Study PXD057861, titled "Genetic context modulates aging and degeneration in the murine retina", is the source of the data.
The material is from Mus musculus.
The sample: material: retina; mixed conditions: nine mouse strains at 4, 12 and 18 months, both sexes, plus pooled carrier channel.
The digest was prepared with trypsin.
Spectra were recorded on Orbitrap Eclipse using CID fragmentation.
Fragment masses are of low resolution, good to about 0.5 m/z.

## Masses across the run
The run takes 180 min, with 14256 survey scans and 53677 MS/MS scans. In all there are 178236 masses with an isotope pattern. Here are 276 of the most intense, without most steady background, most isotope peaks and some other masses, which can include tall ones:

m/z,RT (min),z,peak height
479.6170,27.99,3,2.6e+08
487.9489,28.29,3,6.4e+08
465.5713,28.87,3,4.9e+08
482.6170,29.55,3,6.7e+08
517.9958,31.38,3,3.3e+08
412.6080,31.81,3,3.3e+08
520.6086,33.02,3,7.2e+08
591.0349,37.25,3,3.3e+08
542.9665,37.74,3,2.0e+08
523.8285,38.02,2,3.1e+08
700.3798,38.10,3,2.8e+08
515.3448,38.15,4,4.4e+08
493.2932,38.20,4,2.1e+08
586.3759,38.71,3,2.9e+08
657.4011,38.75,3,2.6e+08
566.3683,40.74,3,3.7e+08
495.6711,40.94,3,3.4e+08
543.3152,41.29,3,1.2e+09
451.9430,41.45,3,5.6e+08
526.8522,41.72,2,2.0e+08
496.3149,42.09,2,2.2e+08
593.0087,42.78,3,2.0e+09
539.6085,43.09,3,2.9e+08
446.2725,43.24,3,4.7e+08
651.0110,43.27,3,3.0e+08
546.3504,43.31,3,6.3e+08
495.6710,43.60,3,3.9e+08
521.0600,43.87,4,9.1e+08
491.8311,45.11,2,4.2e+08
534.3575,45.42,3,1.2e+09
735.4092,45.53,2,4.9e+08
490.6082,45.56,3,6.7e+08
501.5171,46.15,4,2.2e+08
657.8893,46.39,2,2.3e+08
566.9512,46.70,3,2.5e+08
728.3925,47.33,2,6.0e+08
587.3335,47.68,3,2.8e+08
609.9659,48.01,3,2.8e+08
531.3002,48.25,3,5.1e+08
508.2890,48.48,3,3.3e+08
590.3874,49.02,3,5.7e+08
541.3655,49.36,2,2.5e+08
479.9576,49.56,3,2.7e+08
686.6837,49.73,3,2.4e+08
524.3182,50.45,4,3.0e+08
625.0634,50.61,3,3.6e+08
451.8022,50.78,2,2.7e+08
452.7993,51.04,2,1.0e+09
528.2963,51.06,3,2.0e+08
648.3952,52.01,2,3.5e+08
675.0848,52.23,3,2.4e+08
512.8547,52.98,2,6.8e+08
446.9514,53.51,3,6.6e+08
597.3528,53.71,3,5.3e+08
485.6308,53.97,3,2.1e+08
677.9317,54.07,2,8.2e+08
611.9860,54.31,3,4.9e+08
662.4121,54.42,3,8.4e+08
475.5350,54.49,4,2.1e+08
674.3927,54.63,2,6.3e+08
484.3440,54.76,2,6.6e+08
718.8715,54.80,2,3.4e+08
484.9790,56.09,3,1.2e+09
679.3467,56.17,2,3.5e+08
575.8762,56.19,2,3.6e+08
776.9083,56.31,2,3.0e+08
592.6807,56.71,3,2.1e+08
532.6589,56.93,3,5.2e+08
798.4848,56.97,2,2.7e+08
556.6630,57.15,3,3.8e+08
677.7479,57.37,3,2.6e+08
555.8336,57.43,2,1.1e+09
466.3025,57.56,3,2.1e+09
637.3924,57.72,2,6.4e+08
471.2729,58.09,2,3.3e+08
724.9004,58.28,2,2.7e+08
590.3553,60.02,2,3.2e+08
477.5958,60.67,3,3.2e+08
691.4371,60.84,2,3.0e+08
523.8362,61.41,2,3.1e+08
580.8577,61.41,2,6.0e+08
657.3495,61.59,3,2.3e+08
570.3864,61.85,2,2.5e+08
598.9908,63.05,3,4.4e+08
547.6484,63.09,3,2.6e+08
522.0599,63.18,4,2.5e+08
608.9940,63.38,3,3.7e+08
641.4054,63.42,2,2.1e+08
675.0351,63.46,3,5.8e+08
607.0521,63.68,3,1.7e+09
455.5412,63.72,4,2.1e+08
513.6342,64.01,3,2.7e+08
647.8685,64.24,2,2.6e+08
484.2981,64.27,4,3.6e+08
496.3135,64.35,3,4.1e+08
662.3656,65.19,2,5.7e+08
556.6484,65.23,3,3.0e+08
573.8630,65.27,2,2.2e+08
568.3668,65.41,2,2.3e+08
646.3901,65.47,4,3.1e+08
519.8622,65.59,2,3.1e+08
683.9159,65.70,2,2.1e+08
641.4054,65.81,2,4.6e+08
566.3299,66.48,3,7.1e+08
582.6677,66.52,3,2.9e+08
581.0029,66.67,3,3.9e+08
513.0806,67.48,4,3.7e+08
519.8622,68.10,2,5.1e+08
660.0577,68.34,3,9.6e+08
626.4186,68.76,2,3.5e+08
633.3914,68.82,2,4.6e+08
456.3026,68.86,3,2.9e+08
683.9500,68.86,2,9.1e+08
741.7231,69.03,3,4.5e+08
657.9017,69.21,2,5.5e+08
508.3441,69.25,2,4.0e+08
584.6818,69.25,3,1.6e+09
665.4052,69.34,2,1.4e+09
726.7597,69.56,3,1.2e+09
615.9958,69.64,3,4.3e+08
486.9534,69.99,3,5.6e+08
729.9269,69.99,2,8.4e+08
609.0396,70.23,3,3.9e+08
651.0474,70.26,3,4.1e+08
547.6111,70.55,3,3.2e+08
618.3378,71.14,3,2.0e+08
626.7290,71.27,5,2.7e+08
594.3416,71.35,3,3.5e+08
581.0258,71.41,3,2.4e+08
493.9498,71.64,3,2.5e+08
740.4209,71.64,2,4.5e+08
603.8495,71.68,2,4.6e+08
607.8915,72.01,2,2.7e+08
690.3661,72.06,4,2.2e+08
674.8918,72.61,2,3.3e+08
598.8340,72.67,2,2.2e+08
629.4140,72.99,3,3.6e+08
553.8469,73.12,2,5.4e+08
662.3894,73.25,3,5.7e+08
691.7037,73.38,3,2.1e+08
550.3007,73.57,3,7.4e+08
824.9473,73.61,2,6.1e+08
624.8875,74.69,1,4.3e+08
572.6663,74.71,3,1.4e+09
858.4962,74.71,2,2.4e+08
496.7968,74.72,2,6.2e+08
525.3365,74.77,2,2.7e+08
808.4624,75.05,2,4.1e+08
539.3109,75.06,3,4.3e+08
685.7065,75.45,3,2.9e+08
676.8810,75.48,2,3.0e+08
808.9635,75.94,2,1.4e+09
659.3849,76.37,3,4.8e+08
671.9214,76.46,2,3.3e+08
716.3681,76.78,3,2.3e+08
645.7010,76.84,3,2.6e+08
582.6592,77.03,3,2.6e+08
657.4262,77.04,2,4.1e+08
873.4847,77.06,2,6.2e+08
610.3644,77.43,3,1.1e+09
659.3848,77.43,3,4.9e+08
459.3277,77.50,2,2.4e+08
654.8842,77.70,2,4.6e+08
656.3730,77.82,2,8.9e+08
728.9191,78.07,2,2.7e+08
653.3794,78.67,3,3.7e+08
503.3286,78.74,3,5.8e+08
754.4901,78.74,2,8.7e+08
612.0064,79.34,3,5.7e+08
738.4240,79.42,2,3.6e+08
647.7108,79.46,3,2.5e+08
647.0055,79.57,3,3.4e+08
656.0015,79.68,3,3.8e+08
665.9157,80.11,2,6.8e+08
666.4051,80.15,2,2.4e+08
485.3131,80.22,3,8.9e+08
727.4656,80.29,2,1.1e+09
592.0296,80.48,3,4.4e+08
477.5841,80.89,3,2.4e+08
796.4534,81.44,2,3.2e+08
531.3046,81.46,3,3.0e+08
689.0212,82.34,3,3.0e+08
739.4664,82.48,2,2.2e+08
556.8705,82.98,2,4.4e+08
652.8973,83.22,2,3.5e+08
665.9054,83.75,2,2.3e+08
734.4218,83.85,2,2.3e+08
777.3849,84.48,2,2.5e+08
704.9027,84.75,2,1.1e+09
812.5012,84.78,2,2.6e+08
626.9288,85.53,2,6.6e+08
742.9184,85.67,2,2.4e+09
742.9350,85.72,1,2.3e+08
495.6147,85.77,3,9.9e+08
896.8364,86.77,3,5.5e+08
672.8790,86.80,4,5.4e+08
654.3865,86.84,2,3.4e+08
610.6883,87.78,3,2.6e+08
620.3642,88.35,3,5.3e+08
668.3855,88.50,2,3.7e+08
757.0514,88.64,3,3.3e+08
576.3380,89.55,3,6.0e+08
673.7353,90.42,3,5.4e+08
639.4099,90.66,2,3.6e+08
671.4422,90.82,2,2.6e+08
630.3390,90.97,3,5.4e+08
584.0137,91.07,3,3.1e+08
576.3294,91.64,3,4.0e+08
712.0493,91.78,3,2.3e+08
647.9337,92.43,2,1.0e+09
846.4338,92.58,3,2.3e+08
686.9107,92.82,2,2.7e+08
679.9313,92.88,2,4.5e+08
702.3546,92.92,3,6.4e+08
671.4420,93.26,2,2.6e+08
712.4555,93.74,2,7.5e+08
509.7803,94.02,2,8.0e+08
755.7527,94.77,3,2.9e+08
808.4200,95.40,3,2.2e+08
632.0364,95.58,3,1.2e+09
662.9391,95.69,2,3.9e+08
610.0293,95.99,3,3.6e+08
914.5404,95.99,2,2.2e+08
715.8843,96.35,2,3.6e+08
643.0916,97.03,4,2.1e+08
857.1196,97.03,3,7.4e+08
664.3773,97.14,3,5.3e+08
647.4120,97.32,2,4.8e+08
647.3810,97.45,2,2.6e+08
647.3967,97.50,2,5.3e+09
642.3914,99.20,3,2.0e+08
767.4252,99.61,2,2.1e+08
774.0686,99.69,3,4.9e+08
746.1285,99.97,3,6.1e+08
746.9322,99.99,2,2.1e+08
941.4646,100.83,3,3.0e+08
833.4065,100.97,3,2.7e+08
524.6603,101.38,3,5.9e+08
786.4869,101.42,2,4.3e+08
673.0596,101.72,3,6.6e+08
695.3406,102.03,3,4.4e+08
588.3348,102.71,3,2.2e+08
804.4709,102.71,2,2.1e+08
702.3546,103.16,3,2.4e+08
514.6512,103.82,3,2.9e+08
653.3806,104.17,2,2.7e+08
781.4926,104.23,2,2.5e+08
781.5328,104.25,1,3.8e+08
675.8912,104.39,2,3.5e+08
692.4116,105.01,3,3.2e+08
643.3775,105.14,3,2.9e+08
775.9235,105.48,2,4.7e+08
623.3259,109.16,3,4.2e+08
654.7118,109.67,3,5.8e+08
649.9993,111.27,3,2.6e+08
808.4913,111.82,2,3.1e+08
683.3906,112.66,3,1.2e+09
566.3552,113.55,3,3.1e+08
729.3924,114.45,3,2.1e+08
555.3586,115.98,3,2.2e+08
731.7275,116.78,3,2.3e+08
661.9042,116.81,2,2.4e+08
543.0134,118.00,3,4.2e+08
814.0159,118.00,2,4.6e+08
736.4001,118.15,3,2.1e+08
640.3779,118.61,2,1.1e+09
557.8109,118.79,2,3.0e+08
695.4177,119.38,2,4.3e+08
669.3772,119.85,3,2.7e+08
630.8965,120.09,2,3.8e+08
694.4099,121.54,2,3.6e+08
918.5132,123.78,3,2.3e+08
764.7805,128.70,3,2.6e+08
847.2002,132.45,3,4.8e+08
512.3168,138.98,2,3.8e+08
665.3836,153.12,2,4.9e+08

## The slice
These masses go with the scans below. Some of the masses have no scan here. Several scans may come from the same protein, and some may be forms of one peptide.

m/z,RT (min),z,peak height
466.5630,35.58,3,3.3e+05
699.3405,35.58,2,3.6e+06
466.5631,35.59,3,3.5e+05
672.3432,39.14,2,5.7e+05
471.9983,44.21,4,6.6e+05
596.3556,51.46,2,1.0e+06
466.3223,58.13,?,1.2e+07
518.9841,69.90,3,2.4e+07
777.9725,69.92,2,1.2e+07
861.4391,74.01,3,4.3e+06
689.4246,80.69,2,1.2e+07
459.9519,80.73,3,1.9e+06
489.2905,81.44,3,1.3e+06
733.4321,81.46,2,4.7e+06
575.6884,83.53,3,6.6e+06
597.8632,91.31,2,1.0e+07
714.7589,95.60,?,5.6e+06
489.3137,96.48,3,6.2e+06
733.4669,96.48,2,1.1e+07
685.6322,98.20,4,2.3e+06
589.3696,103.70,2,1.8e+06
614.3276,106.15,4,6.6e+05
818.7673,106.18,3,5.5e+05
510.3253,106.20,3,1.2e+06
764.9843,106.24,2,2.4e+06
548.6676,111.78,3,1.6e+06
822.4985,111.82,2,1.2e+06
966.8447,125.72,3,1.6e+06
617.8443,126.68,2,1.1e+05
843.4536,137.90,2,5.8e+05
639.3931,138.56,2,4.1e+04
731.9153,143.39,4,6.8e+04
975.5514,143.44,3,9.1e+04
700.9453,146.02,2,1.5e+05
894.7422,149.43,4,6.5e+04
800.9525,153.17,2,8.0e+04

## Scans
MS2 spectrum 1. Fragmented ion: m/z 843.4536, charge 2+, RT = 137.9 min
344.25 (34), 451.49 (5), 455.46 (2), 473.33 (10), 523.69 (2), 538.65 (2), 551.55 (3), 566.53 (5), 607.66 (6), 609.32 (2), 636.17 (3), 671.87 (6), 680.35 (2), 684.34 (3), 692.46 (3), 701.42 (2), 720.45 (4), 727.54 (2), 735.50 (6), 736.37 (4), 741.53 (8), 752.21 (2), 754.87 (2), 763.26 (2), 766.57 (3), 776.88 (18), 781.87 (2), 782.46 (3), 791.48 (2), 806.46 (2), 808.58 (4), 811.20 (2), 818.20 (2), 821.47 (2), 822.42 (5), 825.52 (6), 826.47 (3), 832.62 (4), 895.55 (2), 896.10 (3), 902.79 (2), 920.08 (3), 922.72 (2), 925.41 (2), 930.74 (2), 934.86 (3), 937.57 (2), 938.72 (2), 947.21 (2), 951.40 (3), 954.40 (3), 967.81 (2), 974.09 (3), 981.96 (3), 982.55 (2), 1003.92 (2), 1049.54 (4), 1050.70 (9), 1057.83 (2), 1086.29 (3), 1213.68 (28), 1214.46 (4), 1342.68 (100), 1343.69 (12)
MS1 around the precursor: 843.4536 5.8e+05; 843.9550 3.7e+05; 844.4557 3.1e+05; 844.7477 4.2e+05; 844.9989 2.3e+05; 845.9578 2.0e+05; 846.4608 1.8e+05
Candidate sequences:
1) [TMTpro]-FVAISDLYEPID	confident
Source protein: Rab GDP dissociation inhibitor alpha (Gdi1, P50396)
Explained peaks: 344.25 = y3; 473.33 = y4; 636.17 = y5; 951.40 = y8; 735.50 = b4; 822.42 = b5; 937.57 = b6; 1050.70 = b7; 1213.68 = b8; 1342.68 = b9; 1343.69 = b9 isotope

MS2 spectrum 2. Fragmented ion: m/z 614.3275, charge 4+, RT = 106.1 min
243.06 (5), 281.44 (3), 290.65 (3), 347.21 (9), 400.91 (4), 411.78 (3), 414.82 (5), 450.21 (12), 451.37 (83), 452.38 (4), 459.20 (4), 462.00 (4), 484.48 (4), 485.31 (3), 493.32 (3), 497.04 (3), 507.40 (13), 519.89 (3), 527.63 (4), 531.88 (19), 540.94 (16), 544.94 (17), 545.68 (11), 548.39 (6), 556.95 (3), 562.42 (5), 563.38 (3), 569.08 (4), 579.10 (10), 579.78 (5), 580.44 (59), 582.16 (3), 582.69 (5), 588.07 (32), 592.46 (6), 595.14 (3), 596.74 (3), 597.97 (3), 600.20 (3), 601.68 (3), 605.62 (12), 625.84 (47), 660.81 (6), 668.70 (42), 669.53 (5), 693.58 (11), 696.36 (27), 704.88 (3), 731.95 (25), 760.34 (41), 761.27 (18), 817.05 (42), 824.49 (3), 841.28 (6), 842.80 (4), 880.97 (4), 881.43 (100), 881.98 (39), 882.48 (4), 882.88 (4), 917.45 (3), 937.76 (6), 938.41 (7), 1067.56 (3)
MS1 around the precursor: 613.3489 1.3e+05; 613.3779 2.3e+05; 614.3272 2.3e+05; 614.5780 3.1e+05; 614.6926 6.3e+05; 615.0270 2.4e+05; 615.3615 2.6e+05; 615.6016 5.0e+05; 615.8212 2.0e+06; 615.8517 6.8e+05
Candidate sequences:
1) [TMTpro]-DEFEHNLMAAGLELEK[TMTpro]	confident
Source protein: Anoctamin-2 (Ano2, Q8CFW1)
Explained peaks: 451.37 = y1; 580.44 = y2; 693.58 = y3; 347.21 = y3++; 731.95 = b10++; 760.34 = b11++; 817.05 = b12++; 881.43 = b13++; 562.42 = y2-H2O; 696.36 = b3 or b9++; 452.38 = y1 isotope

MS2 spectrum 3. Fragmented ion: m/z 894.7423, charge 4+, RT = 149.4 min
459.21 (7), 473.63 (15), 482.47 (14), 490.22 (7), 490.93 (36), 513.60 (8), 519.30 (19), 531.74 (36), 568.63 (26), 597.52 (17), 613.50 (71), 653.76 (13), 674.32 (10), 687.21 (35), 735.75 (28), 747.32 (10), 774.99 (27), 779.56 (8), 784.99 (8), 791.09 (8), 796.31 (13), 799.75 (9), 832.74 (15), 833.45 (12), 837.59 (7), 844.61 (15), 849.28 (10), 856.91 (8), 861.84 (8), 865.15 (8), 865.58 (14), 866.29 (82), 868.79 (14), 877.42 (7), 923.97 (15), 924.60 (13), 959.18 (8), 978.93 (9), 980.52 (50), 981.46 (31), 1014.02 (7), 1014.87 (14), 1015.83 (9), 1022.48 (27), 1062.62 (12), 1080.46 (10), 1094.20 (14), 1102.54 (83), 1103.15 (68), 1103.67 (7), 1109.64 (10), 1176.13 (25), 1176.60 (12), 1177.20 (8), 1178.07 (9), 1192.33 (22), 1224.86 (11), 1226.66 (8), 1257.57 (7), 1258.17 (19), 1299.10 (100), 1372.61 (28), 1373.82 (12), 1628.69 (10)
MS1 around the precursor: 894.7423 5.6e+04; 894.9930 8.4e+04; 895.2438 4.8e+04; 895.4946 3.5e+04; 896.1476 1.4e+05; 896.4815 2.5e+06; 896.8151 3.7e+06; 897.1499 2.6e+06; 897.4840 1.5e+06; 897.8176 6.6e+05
Candidate sequences:
1) [TMTpro]-DVPFSIVYFPLFANLNQLGRPSSEEK[TMTpro]	probable
Source protein: Mitochondrial glutamate carrier 1 (Slc25a22, Q9D6M3)
Explained peaks: 796.31 = y4; 980.52 = y6; 490.93 = y6++; 597.52 = y8++; 653.76 = y9++; 774.99 = y11++; 923.97 = y14++; 1102.54 = y17++; 1176.13 = y18++; 1258.17 = y19++; 519.30 = b2; 1062.62 = b7; 531.74 = b7++; 613.50 = b8++; 1372.61 = b9; 687.21 = b9++; 1014.87 = b15++; 1192.33 = b18++; 1299.10 = b20++; 779.56 = y4-NH3; 735.75 = y17+++ or b10++; 865.58 = b12++ or y5-H2O; 981.46 = y6 isotope

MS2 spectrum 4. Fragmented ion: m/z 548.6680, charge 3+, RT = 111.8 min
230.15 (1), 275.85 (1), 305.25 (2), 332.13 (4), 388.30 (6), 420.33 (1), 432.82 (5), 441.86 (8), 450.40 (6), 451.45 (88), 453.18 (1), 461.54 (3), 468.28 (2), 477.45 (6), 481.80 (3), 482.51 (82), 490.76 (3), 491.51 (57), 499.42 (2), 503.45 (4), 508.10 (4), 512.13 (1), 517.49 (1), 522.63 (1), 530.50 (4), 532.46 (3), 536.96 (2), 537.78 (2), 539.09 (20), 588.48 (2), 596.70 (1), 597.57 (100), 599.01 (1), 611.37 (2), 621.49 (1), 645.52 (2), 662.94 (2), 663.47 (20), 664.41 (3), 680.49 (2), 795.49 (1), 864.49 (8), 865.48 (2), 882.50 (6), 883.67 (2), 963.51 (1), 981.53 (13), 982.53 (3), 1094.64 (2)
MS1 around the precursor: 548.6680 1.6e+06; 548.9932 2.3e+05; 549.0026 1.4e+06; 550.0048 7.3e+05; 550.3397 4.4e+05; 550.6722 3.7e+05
Candidate sequences:
1) [TMTpro]-DFIDSVLVK[TMTpro]	confident
Source protein: TOM1-like protein 2 (Tom1l2, Q5SRX1)
Explained peaks: 451.45 = y1; 663.47 = y3; 680.49 = b3; 882.50 = b5; 441.86 = b5++; 981.53 = b6; 491.51 = b6++; 1094.64 = b7; 597.57 = b8++; 532.46 = y2-H2O; 645.52 = y3-H2O; 530.50 = y7-H2O++; 864.49 = b5-H2O; 432.82 = b5-H2O++; 482.51 = b6-H2O++ or y6++; 539.09 = b7-H2O++ or y7++; 664.41 = y3 isotope; 865.48 = b5-H2O isotope; 883.67 = b5 isotope; 982.53 = b6 isotope

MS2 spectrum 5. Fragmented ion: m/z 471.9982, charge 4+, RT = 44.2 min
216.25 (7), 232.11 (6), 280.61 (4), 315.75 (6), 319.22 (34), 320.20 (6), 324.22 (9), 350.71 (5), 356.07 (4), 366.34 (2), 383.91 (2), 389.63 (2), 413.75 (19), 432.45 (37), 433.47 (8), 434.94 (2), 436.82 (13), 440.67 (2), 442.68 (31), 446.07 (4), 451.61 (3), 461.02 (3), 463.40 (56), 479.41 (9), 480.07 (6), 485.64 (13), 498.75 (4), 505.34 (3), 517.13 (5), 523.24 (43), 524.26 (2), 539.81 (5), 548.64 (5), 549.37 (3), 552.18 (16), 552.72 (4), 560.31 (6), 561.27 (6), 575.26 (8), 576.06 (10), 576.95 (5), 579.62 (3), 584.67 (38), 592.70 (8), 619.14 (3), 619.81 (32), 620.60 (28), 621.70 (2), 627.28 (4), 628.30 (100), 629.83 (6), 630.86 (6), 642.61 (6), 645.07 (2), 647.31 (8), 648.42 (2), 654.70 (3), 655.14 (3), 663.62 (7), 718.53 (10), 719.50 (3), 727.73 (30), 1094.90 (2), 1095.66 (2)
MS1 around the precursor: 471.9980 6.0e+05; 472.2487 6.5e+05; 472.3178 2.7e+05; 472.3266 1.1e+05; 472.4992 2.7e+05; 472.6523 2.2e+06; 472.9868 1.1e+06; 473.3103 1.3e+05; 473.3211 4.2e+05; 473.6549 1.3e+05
Candidate sequences:
1) [TMTpro]-HHMALDSAASQLSGR	confident
Source protein: Receptor expression-enhancing protein 6 (Reep6, Q9JM62)
Explained peaks: 232.11 = y2; 319.22 = y3; 432.45 = y4; 560.31 = y5; 647.31 = y6; 324.22 = y6++; 718.53 = y7; 584.67 = b8++; 619.81 = b9++; 413.75 = b9+++; 663.62 = b10++; 442.68 = b10+++; 727.73 = b11++; 485.64 = b11+++; 523.24 = b12+++; 552.18 = b13+++; 575.26 = b8-H2O++; 436.82 = b10-H2O+++; 433.47 = y4 isotope; 648.42 = y6 isotope; 719.50 = y7 isotope

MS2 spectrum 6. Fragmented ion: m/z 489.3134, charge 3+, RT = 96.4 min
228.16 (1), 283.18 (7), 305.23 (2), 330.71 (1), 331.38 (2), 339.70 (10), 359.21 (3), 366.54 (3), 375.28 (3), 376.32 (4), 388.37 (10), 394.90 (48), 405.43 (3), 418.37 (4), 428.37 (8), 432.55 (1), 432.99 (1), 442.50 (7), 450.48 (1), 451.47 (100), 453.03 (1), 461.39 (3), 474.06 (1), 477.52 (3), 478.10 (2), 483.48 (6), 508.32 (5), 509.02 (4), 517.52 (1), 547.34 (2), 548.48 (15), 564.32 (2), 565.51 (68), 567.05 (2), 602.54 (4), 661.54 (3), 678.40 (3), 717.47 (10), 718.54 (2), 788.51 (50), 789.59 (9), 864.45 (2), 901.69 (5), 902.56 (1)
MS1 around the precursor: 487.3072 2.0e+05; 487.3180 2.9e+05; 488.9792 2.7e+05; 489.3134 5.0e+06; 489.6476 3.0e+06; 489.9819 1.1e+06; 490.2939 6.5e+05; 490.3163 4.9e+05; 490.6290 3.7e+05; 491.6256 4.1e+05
Candidate sequences:
1) [TMTpro]-ALLDALNK[TMTpro]	confident
Source protein: Regulator of G-protein signaling 9-binding protein (Rgs9bp, Q148R9)
Explained peaks: 565.51 = y2; 678.40 = y3; 339.70 = y3++; 375.28 = y4++; 376.32 = b1; 602.54 = b3; 717.47 = b4; 788.51 = b5; 394.90 = b5++; 901.69 = b6; 508.32 = b7++; 548.48 = y2-NH3; 661.54 = y3-NH3; 442.50 = b6-H2O++; 461.39 = a2; 451.47 = y1 or b6++; 483.48 = prec-H2O+++; 718.54 = b4 isotope; 789.59 = b5 isotope; 902.56 = b6 isotope

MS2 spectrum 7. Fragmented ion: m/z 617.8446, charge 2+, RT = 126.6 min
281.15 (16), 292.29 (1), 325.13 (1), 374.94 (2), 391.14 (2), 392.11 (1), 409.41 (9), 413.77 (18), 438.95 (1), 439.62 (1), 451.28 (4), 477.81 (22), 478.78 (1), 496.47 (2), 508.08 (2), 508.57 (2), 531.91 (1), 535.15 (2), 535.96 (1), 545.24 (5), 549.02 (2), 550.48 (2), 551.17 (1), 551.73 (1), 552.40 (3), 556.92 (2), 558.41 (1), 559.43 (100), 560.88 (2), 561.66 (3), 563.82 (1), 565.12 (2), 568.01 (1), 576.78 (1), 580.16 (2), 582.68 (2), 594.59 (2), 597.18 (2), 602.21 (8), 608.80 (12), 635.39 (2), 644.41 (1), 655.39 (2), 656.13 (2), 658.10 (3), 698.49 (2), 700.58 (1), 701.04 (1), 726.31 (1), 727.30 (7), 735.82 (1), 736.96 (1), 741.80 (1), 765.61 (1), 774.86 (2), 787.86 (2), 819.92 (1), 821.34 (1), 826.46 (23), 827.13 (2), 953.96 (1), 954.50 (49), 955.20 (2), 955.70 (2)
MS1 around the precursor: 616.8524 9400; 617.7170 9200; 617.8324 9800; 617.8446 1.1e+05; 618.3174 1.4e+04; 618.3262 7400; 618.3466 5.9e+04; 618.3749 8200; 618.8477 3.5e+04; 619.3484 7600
Candidate sequences:
1) [TMTpro]-GFAFVQYV	confident
Source protein: Heterogeneous nuclear ribonucleoproteins C1/C2 (Hnrnpc, Q9Z204)
Explained peaks: 281.15 = y2; 655.39 = y5; 727.30 = b4; 826.46 = b5; 954.50 = b6; 552.40 = a3; 608.80 = prec-H2O++

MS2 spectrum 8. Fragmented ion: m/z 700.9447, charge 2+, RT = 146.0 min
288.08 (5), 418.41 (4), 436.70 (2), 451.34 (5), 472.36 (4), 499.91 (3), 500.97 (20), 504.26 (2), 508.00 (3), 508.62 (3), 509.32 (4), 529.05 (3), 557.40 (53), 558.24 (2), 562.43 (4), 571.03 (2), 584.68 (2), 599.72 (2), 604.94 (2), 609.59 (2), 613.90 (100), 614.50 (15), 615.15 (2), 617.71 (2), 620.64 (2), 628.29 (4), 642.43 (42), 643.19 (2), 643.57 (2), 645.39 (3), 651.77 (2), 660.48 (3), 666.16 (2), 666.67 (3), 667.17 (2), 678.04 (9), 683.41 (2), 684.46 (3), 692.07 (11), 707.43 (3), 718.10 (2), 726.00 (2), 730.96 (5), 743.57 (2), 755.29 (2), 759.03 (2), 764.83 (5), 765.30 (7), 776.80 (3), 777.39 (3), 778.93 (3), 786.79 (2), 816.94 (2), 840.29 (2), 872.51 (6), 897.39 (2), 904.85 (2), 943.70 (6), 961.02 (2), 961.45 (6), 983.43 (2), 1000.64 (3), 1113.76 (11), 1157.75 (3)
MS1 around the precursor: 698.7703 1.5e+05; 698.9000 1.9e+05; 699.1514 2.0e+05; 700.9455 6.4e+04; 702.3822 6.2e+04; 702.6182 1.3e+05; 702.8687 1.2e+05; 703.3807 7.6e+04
Candidate sequences:
1) [TMTpro]-LINGGIAGLIGV	confident
Source protein: Mitochondrial glutamate carrier 1 (Slc25a22, Q9D6M3)
Explained peaks: 288.08 = y3; 642.43 = y7; 418.41 = b1; 645.39 = b3; 872.51 = b6; 943.70 = b7; 1000.64 = b8; 1113.76 = b9; 628.29 = b3-NH3; 684.46 = b4-H2O; 692.07 = prec-H2O++

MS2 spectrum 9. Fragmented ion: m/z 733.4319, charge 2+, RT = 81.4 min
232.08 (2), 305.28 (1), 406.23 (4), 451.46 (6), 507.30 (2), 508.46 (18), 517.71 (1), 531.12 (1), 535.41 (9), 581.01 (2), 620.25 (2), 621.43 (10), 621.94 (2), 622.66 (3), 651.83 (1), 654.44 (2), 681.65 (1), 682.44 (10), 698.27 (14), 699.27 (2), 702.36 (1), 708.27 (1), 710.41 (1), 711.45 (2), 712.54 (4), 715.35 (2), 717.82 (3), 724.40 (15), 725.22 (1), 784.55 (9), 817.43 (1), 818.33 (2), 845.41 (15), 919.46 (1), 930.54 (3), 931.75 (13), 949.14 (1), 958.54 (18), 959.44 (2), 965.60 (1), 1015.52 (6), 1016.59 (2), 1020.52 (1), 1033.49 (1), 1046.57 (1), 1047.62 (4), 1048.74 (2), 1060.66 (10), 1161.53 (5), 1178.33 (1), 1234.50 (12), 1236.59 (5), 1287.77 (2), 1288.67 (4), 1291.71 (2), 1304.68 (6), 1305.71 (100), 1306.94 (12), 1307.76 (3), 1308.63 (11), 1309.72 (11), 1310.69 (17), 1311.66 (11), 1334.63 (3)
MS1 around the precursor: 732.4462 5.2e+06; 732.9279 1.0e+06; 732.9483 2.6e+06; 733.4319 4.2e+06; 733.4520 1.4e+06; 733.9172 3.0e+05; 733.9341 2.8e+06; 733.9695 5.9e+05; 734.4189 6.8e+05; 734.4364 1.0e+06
Candidate sequences:
1) [TMTpro]-TEFYLGK[TMTpro]	confident
Source protein: Large ribosomal subunit protein eL33 (Rpl35a, O55142)
Explained peaks: 451.46 = y1; 508.46 = y2; 621.43 = y3; 784.55 = y4; 931.75 = y5; 1060.66 = y6; 406.23 = b1; 535.41 = b2; 682.44 = b3; 845.41 = b4; 958.54 = b5; 1015.52 = b6; 930.54 = a5; 724.40 = prec-H2O++; 959.44 = b5 isotope; 1016.59 = b6 isotope

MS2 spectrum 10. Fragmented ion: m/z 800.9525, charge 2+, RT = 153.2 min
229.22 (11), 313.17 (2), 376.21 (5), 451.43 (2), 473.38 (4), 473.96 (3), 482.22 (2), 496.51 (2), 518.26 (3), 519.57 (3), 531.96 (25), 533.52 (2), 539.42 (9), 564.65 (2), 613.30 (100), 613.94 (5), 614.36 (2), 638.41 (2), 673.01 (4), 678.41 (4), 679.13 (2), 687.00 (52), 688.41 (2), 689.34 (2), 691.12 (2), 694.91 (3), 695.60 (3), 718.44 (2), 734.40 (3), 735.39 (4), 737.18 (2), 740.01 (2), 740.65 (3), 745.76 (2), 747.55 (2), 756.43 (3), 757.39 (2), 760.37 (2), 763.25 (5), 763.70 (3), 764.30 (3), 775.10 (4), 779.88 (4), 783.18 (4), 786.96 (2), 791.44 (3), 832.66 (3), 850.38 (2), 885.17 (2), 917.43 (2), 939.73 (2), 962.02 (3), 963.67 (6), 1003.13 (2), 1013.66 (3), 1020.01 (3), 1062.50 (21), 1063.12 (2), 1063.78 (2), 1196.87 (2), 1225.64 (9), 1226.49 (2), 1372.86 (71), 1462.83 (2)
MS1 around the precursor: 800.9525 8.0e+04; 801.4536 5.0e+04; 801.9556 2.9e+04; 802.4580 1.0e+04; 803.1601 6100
Against scan 3, the neutral mass is about 1975.05 Da lighter. The peaks in common include that scan's b2, b7 and b9.
Candidate sequences:
1) [TMTpro]-DVPFSIVYFPL	confident
Source protein: Mitochondrial glutamate carrier 1 (Slc25a22, Q9D6M3)
Explained peaks: 229.22 = y2; 376.21 = y3; 539.42 = y4; 638.41 = y5; 519.57 = b2; 763.70 = b4; 963.67 = b6; 1062.50 = b7; 1225.64 = b8; 1372.86 = b9; 832.66 = b5-H2O; 735.39 = a4; 1226.49 = b8 isotope

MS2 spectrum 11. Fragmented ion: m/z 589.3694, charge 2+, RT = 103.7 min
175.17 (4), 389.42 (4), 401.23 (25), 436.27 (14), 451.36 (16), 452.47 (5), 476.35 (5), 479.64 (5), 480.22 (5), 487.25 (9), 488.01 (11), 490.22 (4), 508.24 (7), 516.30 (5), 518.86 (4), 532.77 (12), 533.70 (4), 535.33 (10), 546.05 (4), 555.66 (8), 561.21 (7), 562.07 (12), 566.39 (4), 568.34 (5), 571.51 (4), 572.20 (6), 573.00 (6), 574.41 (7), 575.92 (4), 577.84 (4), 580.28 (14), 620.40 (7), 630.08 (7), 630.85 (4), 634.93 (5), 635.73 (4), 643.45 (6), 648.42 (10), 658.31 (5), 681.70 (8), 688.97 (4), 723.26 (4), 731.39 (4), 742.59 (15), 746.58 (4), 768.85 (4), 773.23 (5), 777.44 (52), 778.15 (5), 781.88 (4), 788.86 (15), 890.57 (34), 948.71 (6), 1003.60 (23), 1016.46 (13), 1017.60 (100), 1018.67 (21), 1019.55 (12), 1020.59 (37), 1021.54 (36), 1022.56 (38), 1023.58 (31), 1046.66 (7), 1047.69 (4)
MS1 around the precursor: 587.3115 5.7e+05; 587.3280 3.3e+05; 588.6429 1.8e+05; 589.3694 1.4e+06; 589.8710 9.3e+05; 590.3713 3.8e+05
Candidate sequences:
1) [TMTpro]-MVLELIR	possible
2) [TMTpro]-MVLEIIR	possible
Mass alone cannot separate the I and L versions.
Source protein: Far upstream element-binding protein 1 (Fubp1, Q91WJ8)
Explained peaks (first sequence): 175.17 = y1; 401.23 = y3; 643.45 = y5; 742.59 = y6; 436.27 = b1; 535.33 = b2; 648.42 = b3; 777.44 = b4; 890.57 = b5; 1003.60 = b6; 620.40 = a3; 580.28 = prec-H2O++

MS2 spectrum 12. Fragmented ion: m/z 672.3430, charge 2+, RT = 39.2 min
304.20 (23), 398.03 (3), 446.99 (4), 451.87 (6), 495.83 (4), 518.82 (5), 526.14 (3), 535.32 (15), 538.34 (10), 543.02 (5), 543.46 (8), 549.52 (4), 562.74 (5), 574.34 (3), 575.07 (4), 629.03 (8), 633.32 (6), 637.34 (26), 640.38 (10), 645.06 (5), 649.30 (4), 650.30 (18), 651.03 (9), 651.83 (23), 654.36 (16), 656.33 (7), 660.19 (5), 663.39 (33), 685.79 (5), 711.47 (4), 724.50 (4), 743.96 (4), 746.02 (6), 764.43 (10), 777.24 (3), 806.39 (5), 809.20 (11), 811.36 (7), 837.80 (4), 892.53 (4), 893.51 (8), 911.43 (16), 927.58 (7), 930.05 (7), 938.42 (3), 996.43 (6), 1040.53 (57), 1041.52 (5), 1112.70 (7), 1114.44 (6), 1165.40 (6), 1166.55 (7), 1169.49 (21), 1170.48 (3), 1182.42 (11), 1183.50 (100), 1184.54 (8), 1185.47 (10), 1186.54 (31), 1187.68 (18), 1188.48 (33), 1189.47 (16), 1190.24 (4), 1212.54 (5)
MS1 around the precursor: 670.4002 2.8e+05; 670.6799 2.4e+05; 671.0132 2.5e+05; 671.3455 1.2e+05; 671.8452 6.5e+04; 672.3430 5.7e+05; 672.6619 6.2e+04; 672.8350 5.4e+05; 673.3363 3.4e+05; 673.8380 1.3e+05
Candidate sequences:
1) [TMTpro]-TEQTFEER	confident
Source protein: Anoctamin-2 (Ano2, Q8CFW1)
Explained peaks: 304.20 = y2; 938.42 = y7; 535.32 = b2; 764.43 = b4; 911.43 = b5; 1040.53 = b6; 1169.49 = b7; 893.51 = b5-H2O; 1041.52 = b6 isotope; 1170.48 = b7 isotope

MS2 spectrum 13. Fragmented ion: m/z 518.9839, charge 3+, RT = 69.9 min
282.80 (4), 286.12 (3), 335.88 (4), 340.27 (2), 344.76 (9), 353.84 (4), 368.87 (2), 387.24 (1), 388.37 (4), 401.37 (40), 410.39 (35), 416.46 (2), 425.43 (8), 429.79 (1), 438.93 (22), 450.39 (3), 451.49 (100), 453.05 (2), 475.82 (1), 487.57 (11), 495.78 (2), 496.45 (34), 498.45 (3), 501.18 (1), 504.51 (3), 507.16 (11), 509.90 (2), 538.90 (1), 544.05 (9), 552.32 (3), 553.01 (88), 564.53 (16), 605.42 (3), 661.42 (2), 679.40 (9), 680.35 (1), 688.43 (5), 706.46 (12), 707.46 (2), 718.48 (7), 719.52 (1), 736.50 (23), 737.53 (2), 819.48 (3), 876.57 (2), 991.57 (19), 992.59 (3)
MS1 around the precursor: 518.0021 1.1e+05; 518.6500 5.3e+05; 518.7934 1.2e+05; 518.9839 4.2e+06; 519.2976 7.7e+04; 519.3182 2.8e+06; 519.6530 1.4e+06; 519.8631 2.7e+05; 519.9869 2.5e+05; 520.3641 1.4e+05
Candidate sequences:
1) [TMTpro]-AQTTLGDLK[TMTpro]	confident
Source protein: Complexin-3 (Cplx3, Q8R1B5)
Explained peaks: 451.49 = y1; 564.53 = y2; 282.80 = y2++; 679.40 = y3; 736.50 = y4; 425.43 = y5++; 605.42 = b3; 706.46 = b4; 353.84 = b4++; 819.48 = b5; 410.39 = b5++; 876.57 = b6; 438.93 = b6++; 991.57 = b7; 496.45 = b7++; 553.01 = b8++; 718.48 = y4-H2O; 688.43 = b4-H2O; 344.76 = b4-H2O++; 401.37 = b5-H2O++; 487.57 = b7-H2O++; 544.05 = b8-H2O++; 680.35 = y3 isotope; 707.46 = b4 isotope; 719.52 = y4-H2O isotope; 737.53 = y4 isotope; 992.59 = b7 isotope

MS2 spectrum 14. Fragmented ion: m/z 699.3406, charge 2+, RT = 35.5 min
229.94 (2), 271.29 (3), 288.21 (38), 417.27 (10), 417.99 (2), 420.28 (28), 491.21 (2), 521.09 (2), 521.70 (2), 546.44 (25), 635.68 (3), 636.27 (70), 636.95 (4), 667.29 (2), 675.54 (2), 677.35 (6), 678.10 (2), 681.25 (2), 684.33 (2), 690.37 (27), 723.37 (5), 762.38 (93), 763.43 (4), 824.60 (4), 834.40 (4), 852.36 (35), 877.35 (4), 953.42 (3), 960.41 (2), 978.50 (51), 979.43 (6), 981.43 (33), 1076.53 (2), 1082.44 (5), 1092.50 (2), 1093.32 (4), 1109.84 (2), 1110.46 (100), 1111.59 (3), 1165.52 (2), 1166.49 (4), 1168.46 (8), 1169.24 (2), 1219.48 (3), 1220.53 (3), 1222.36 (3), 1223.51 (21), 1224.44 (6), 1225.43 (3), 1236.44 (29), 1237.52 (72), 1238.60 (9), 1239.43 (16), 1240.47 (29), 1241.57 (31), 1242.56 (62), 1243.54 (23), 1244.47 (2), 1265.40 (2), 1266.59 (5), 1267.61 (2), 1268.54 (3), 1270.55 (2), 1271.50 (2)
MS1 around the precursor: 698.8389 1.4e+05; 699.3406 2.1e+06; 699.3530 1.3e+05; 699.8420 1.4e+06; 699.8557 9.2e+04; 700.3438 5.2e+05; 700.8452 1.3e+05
Candidate sequences:
1) [TMTpro]-DTDSEEEIR	confident
Source protein: Calmodulin-1 (Calm1, P0DP26) (or a close relative)
Explained peaks: 288.21 = y2; 417.27 = y3; 546.44 = y4; 762.38 = y6; 877.35 = y7; 978.50 = y8; 420.28 = b1; 636.27 = b3; 723.37 = b4; 852.36 = b5; 981.43 = b6; 1110.46 = b7; 1223.51 = b8; 271.29 = y2-NH3; 960.41 = y8-H2O; 834.40 = b5-H2O; 1092.50 = b7-H2O; 953.42 = a6; 690.37 = prec-H2O++; 763.43 = y6 isotope; 979.43 = y8 isotope; 1111.59 = b7 isotope; 1224.44 = b8 isotope

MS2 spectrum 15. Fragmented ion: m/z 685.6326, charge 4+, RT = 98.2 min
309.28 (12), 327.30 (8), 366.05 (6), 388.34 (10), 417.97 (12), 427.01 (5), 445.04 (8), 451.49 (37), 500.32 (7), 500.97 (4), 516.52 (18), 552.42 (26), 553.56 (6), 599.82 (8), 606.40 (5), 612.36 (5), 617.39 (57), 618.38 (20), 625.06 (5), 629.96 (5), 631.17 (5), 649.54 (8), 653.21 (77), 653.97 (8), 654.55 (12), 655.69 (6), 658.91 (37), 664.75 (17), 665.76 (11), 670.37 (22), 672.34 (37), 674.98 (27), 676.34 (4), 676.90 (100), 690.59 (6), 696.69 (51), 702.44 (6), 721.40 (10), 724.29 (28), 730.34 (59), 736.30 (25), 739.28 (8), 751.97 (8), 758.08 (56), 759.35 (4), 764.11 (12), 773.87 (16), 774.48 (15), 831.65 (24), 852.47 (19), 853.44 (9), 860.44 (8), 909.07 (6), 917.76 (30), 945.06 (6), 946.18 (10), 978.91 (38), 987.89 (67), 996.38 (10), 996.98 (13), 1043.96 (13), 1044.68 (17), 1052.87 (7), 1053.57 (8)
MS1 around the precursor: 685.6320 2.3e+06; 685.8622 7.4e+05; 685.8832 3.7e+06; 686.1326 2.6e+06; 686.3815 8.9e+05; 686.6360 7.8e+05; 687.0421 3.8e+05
Candidate sequences:
1) [TMTpro]-EAFSLFDK[TMTpro]DGDGT[Dehydrated]ITTK[TMTpro]	possible
2) [TMTpro]-EAFSLFDK[TMTpro]DGD[Dehydrated]GTITTK[TMTpro]	unlikely
3) [TMTpro]-EAFSLFDK[TMTpro]DGDGTIT[Dehydrated]TK[TMTpro]	unlikely
The peaks do not settle the modification site.
Source protein: Calmodulin-1 (Calm1, P0DP26), if the peptide is right
Explained peaks (first sequence): 451.49 = y1; 552.42 = y2; 653.21 = y3; 739.28 = b4; 852.47 = b5; 773.87 = b8++; 831.65 = b9++; 917.76 = b11++; 946.18 = b12++; 987.89 = b13++; 721.40 = b4-H2O; 553.56 = y2 isotope; 853.44 = b5 isotope

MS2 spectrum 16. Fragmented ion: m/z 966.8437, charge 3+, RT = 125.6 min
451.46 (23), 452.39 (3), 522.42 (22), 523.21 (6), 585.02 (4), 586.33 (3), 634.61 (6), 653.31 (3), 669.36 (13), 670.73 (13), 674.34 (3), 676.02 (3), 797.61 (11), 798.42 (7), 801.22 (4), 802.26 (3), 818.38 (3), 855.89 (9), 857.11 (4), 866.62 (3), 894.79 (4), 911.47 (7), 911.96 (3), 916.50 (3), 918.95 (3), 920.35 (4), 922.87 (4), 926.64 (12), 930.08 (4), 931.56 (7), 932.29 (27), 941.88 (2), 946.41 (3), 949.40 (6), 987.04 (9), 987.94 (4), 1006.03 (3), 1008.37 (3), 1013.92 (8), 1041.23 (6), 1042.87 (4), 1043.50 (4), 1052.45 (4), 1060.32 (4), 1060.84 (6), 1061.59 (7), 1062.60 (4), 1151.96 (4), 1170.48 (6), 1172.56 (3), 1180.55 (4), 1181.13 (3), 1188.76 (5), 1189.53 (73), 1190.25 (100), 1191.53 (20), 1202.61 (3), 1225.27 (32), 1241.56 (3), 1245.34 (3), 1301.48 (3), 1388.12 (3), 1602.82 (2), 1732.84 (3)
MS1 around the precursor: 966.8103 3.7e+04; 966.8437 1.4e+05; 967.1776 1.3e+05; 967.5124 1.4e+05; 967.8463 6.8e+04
Candidate sequences:
1) [TMTpro]-IDTPSLEEPSDLEELEQFAK[TMTpro]	confident
Source protein: POU domain, class 2, transcription factor 1 (Pou2f1, P25425)
Explained peaks: 451.46 = y1; 522.42 = y2; 669.36 = y3; 797.61 = y4; 926.64 = y5; 585.02 = y7++; 855.89 = y12++; 920.35 = y13++; 1041.23 = y15++; 634.61 = b3; 931.56 = b6; 1060.84 = b7; 987.04 = b15++; 1189.53 = b18++ or b8; 452.39 = y1 isotope; 798.42 = y4 isotope

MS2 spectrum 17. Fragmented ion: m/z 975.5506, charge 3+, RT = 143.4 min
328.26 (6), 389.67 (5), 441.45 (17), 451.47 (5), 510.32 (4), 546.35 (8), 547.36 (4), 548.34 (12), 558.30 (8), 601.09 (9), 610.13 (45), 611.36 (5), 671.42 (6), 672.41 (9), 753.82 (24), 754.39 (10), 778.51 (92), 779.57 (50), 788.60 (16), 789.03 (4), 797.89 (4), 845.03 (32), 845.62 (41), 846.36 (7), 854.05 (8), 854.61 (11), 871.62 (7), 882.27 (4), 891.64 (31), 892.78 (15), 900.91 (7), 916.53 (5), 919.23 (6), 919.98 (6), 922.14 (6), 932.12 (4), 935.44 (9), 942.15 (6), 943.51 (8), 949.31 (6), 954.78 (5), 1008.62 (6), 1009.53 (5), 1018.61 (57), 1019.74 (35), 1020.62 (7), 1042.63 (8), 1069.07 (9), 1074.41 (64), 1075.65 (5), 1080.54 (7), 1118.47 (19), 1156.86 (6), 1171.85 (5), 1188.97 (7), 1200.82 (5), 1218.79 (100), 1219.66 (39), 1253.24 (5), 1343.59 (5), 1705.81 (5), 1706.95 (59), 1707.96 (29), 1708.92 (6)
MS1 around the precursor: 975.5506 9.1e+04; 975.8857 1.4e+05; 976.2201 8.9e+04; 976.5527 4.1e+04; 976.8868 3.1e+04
Candidate sequences:
1) [TMTpro]-QLPEFVPLDYSIPTEIPVMK[TMTpro]	probable
Source protein: Large ribosomal subunit protein mL65 (Mrps30, Q9D0G0)
Explained peaks: 451.47 = y1; 778.51 = y4; 389.67 = y4++; 891.64 = y5; 1218.79 = y8; 610.13 = y8++; 546.35 = b2; 1018.61 = b6; 672.41 = b9++; 753.82 = b10++; 1706.95 = b12; 854.05 = b12++; 1074.41 = b16++; 788.60 = b11-H2O++; 845.03 = b12-H2O++; 1008.62 = b15-H2O++; 779.57 = y4 isotope; 892.78 = y5 isotope; 1019.74 = b6 isotope; 1219.66 = y8 isotope; 1707.96 = b12 isotope

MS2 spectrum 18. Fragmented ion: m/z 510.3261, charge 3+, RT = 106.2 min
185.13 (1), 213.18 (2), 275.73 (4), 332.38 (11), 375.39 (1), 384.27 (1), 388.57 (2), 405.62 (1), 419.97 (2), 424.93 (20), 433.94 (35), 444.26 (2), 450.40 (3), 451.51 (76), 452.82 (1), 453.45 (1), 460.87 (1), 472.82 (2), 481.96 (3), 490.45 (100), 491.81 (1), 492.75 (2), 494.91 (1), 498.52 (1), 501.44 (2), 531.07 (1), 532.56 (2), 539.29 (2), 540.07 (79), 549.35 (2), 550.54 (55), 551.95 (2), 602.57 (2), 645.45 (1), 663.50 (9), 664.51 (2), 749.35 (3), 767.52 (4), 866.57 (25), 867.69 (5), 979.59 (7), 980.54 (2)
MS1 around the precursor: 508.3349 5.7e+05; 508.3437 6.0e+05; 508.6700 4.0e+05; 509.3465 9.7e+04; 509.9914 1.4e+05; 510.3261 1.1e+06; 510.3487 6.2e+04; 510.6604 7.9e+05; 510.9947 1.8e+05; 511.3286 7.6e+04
Against scan 4, the neutral mass is about 115.03 Da lighter. Shared peaks include scan 4's y1 and y3. Shifted by that mass, divided by the ion's charge: that scan's b5 to 767.52 (b4 here), b6 to 866.57 (b5 here), b6++ to 433.94 (b5++ here), b7 to 979.59 (b6 here), b8++ to 540.07 (b7++ here).
Candidate sequences:
1) [TMTpro]-FIDSVLVK[TMTpro]	confident
Source protein: TOM1-like protein 2 (Tom1l2, Q5SRX1)
Explained peaks: 451.51 = y1; 550.54 = y2; 275.73 = y2++; 663.50 = y3; 332.38 = y3++; 539.29 = y7++; 767.52 = b4; 866.57 = b5; 433.94 = b5++; 979.59 = b6; 490.45 = b6++; 540.07 = b7++; 749.35 = b4-H2O; 424.93 = b5-H2O++; 664.51 = y3 isotope; 867.69 = b5 isotope; 980.54 = b6 isotope

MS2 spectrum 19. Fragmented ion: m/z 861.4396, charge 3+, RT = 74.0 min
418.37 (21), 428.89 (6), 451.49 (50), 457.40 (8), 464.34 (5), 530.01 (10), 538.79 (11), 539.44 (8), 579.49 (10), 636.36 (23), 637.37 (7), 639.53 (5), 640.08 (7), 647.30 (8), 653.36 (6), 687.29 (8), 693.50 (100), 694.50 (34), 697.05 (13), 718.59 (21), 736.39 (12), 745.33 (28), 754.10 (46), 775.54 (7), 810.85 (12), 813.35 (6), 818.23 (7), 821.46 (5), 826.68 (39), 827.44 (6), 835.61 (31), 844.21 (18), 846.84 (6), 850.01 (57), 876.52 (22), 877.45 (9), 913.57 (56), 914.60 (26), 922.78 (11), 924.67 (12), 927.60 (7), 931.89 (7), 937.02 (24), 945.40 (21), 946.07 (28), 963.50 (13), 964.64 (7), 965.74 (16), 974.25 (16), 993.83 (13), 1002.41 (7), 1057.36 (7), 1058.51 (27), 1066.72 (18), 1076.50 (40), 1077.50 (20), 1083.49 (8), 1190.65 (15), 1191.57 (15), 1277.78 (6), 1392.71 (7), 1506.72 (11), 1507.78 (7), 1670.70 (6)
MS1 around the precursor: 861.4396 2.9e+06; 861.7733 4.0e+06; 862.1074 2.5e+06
Candidate sequences:
1) [TMTpro]-IGGDAGTSLNSNDYGYGGQK[TMTpro]	confident
Source protein: Far upstream element-binding protein 1 (Fubp1, Q91WJ8)
Explained peaks: 451.49 = y1; 579.49 = y2; 636.36 = y3; 693.50 = y4; 428.89 = y5++; 913.57 = y6; 653.36 = y9++; 1392.71 = y10; 697.05 = y10++; 810.85 = y12++; 1083.49 = y19++; 418.37 = b1; 647.30 = b4; 718.59 = b5; 775.54 = b6; 876.52 = b7; 963.50 = b8; 1190.65 = b10; 1277.78 = b11; 639.53 = b11++; 835.61 = b14++; 974.25 = b17++; 1002.41 = b18++; 1066.72 = b19++; 826.68 = b14-H2O++; 538.79 = y7++ or b9++; 754.10 = y11++ or b13++; 945.40 = b16++ or b8-H2O; 1058.51 = y7-H2O or b9-H2O; 1076.50 = y7 or b9; 1506.72 = y11 or b13; 637.37 = y3 isotope; 694.50 = y4 isotope; 877.45 = b7 isotope; 914.60 = y6 isotope; 964.64 = b8 isotope

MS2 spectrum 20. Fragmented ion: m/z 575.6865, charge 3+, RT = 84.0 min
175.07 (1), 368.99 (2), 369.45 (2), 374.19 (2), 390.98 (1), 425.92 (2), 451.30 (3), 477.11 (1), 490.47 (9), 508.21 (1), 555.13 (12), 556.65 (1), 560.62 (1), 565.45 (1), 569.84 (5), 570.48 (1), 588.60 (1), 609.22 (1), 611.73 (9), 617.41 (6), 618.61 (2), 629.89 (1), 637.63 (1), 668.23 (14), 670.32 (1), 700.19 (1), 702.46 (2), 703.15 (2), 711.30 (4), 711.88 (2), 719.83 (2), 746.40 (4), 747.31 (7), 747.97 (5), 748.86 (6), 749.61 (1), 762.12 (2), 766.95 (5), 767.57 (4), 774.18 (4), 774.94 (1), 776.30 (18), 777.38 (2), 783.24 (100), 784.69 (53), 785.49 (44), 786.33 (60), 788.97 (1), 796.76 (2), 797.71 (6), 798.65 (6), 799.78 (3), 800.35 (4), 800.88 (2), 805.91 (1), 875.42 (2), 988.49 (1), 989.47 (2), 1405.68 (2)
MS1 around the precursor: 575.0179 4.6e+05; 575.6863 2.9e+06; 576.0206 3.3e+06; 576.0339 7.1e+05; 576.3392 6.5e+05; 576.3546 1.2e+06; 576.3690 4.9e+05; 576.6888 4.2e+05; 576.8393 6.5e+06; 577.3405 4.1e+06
Candidate sequences:
1) [TMTpro]-K[TMTpro]LEELLSER	confident
Source protein: Protein PTHB1 (Bbs9, Q811G0)
Explained peaks: 617.41 = y5; 746.40 = y6; 425.92 = b2++; 490.47 = b3++; 555.13 = b4++; 611.73 = b5++; 668.23 = b6++; 711.30 = b7++; 776.30 = b8++; 766.95 = b8-H2O++; 569.84 = prec-H2O+++

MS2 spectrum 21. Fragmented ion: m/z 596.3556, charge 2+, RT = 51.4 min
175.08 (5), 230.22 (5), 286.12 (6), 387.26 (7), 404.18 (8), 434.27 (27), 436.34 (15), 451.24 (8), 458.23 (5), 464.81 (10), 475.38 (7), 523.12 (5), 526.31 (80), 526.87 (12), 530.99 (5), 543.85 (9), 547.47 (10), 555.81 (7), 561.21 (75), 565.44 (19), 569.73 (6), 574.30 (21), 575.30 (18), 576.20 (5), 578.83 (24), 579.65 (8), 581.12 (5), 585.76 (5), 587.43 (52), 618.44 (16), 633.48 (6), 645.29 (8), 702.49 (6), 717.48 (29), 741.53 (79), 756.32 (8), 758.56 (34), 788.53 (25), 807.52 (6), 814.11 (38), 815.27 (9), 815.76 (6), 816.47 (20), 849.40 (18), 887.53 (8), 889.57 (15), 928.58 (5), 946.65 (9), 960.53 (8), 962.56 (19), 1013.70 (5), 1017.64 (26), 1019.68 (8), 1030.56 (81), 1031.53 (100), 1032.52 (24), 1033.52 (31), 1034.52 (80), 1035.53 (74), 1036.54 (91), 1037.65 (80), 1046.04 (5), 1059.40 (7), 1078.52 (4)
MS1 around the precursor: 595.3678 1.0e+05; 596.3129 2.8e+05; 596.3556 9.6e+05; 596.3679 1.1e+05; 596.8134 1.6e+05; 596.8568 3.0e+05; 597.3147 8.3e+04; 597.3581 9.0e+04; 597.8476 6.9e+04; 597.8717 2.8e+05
Candidate sequences:
1) [TMTpro]-ELAVATGAR	confident
Source protein: Regulator of G-protein signaling 9-binding protein (Rgs9bp, Q148R9)
Explained peaks: 175.08 = y1; 404.18 = y4; 475.38 = y5; 574.30 = y6; 645.29 = y7; 758.56 = y8; 434.27 = b1; 547.47 = b2; 618.44 = b3; 717.48 = b4; 788.53 = b5; 889.57 = b6; 946.65 = b7; 1017.64 = b8; 286.12 = y3-NH3; 387.26 = y4-NH3; 458.23 = y5-NH3; 928.58 = b7-H2O; 587.43 = prec-H2O++

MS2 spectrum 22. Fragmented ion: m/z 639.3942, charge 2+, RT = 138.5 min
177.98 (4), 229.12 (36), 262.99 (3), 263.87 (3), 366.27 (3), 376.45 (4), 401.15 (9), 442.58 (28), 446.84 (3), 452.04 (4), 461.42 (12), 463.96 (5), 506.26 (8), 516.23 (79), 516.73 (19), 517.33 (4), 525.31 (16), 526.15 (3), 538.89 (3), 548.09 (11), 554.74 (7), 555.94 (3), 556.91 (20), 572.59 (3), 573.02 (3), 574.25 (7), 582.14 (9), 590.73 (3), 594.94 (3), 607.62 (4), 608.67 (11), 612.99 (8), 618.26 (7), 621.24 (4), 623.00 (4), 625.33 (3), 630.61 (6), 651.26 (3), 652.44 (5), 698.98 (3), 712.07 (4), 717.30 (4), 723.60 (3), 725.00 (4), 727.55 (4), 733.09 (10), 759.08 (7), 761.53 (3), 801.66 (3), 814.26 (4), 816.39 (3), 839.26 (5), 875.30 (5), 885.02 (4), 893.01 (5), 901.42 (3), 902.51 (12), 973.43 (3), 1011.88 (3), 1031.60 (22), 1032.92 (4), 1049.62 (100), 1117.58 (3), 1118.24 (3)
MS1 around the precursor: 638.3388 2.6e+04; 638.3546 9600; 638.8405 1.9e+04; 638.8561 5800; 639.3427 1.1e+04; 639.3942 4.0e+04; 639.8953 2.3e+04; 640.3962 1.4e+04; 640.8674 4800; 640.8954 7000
Candidate sequences:
1) [TMTpro]-ALALGATFPL	probable
Source protein: Regulator of G-protein signaling 9-binding protein (Rgs9bp, Q148R9)
Explained peaks: 229.12 = y2; 548.09 = y5; 1049.62 = b8; 1031.60 = b8-H2O; 461.42 = a2; 902.51 = y9 or b7

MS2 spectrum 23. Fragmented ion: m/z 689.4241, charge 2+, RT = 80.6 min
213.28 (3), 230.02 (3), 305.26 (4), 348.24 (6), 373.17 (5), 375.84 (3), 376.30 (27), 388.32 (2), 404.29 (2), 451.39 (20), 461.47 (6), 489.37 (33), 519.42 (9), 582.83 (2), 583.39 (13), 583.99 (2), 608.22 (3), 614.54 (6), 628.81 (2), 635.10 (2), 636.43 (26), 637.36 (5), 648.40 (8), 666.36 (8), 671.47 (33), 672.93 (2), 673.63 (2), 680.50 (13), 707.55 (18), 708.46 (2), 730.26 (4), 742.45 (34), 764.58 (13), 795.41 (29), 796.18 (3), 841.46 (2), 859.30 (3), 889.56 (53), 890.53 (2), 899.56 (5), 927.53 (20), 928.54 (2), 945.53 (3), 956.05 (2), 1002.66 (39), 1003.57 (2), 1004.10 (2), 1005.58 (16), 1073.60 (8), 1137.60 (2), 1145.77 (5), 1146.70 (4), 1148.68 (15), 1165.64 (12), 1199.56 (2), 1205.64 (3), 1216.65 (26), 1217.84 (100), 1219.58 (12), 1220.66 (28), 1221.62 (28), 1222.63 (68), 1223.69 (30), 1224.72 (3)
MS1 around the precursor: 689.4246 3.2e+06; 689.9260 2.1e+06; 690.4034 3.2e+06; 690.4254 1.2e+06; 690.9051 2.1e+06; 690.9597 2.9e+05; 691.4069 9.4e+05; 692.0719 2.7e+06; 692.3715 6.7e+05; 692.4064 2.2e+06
Candidate sequences:
1) [TMTpro]-AIFAGYK[TMTpro]	confident
Source protein: Large ribosomal subunit protein eL33 (Rpl35a, O55142)
Explained peaks: 451.39 = y1; 614.54 = y2; 671.47 = y3; 742.45 = y4; 889.56 = y5; 1002.66 = y6; 376.30 = b1; 489.37 = b2; 636.43 = b3; 707.55 = b4; 764.58 = b5; 927.53 = b6; 348.24 = a1; 461.47 = a2; 899.56 = a6; 680.50 = prec-H2O++; 637.36 = b3 isotope; 708.46 = b4 isotope; 890.53 = y5 isotope; 928.54 = b6 isotope; 1003.57 = y6 isotope

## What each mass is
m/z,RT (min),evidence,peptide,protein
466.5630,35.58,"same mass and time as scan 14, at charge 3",[TMTpro]-DTDSEEEIR,Calm1 (or a close relative)
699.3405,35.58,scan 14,[TMTpro]-DTDSEEEIR,Calm1 (or a close relative)
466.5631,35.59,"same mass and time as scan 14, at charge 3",[TMTpro]-DTDSEEEIR,Calm1 (or a close relative)
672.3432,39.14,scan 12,[TMTpro]-TEQTFEER,Ano2
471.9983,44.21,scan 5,[TMTpro]-HHMALDSAASQLSGR,Reep6
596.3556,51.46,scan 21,[TMTpro]-ELAVATGAR,Rgs9bp
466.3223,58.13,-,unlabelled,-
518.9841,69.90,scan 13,[TMTpro]-AQTTLGDLK[TMTpro],Cplx3
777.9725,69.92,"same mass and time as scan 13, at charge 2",[TMTpro]-AQTTLGDLK[TMTpro],Cplx3
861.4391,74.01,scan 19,[TMTpro]-IGGDAGTSLNSNDYGYGGQK[TMTpro],Fubp1
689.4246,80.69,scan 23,[TMTpro]-AIFAGYK[TMTpro],Rpl35a
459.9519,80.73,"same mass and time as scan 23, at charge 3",[TMTpro]-AIFAGYK[TMTpro],Rpl35a
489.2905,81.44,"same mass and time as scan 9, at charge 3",[TMTpro]-TEFYLGK[TMTpro],Rpl35a
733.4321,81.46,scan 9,[TMTpro]-TEFYLGK[TMTpro],Rpl35a
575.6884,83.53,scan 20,[TMTpro]-K[TMTpro]LEELLSER,Bbs9
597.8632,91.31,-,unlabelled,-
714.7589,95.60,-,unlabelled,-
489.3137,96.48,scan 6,[TMTpro]-ALLDALNK[TMTpro],Rgs9bp
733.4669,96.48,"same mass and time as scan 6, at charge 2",[TMTpro]-ALLDALNK[TMTpro],Rgs9bp
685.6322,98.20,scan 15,[TMTpro]-EAFSLFDK[TMTpro]DGDGT[Dehydrated]ITTK[TMTpro] (uncertain),"Calm1, if the peptide is right"
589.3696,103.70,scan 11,[TMTpro]-MVLELIR (I or L uncertain),Fubp1
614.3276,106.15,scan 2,[TMTpro]-DEFEHNLMAAGLELEK[TMTpro],Ano2
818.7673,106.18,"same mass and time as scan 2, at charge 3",[TMTpro]-DEFEHNLMAAGLELEK[TMTpro],Ano2
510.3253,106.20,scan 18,[TMTpro]-FIDSVLVK[TMTpro],Tom1l2
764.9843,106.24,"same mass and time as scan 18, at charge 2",[TMTpro]-FIDSVLVK[TMTpro],Tom1l2
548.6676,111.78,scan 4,[TMTpro]-DFIDSVLVK[TMTpro],Tom1l2
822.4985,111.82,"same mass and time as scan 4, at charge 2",[TMTpro]-DFIDSVLVK[TMTpro],Tom1l2
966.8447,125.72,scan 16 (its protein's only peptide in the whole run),[TMTpro]-IDTPSLEEPSDLEELEQFAK[TMTpro],Pou2f1 (rests on one peptide)
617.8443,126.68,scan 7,[TMTpro]-GFAFVQYV,Hnrnpc
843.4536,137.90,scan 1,[TMTpro]-FVAISDLYEPID,Gdi1
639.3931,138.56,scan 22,[TMTpro]-ALALGATFPL,Rgs9bp
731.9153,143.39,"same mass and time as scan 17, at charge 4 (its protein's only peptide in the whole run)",[TMTpro]-QLPEFVPLDYSIPTEIPVMK[TMTpro],Mrps30 (rests on one peptide)
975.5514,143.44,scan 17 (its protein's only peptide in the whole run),[TMTpro]-QLPEFVPLDYSIPTEIPVMK[TMTpro],Mrps30 (rests on one peptide)
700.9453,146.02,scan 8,[TMTpro]-LINGGIAGLIGV,Slc25a22
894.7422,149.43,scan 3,[TMTpro]-DVPFSIVYFPLFANLNQLGRPSSEEK[TMTpro],Slc25a22
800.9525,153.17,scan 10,[TMTpro]-DVPFSIVYFPL,Slc25a22

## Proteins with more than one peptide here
- Scans 2 and 12: 2 peptides of Anoctamin-2 (Ano2, Q8CFW1). These scans cover residues 160-175 and 613-620 of its 1002 residues.
- Scans 3, 8 and 10: 3 peptides of Mitochondrial glutamate carrier 1 (Slc25a22, Q9D6M3). These scans cover residues 12-23 and 197-222 of its 323 residues.
- Scans 4 and 18: 2 peptides of TOM1-like protein 2 (Tom1l2, Q5SRX1). These scans cover residues 93-101 of its 507 residues.
- Scans 6, 21 and 22: 3 peptides of Regulator of G-protein signaling 9-binding protein (Rgs9bp, Q148R9). These scans cover residues 8-15, 49-57 and 96-105 of its 237 residues.
- Scans 9 and 23: 2 peptides of Large ribosomal subunit protein eL33 (Rpl35a, O55142). These scans cover residues 9-15 and 39-45 of its 110 residues.
- Scans 11 and 19: 2 peptides of Far upstream element-binding protein 1 (Fubp1, Q91WJ8). These scans cover residues 41-60 and 246-252 of its 651 residues.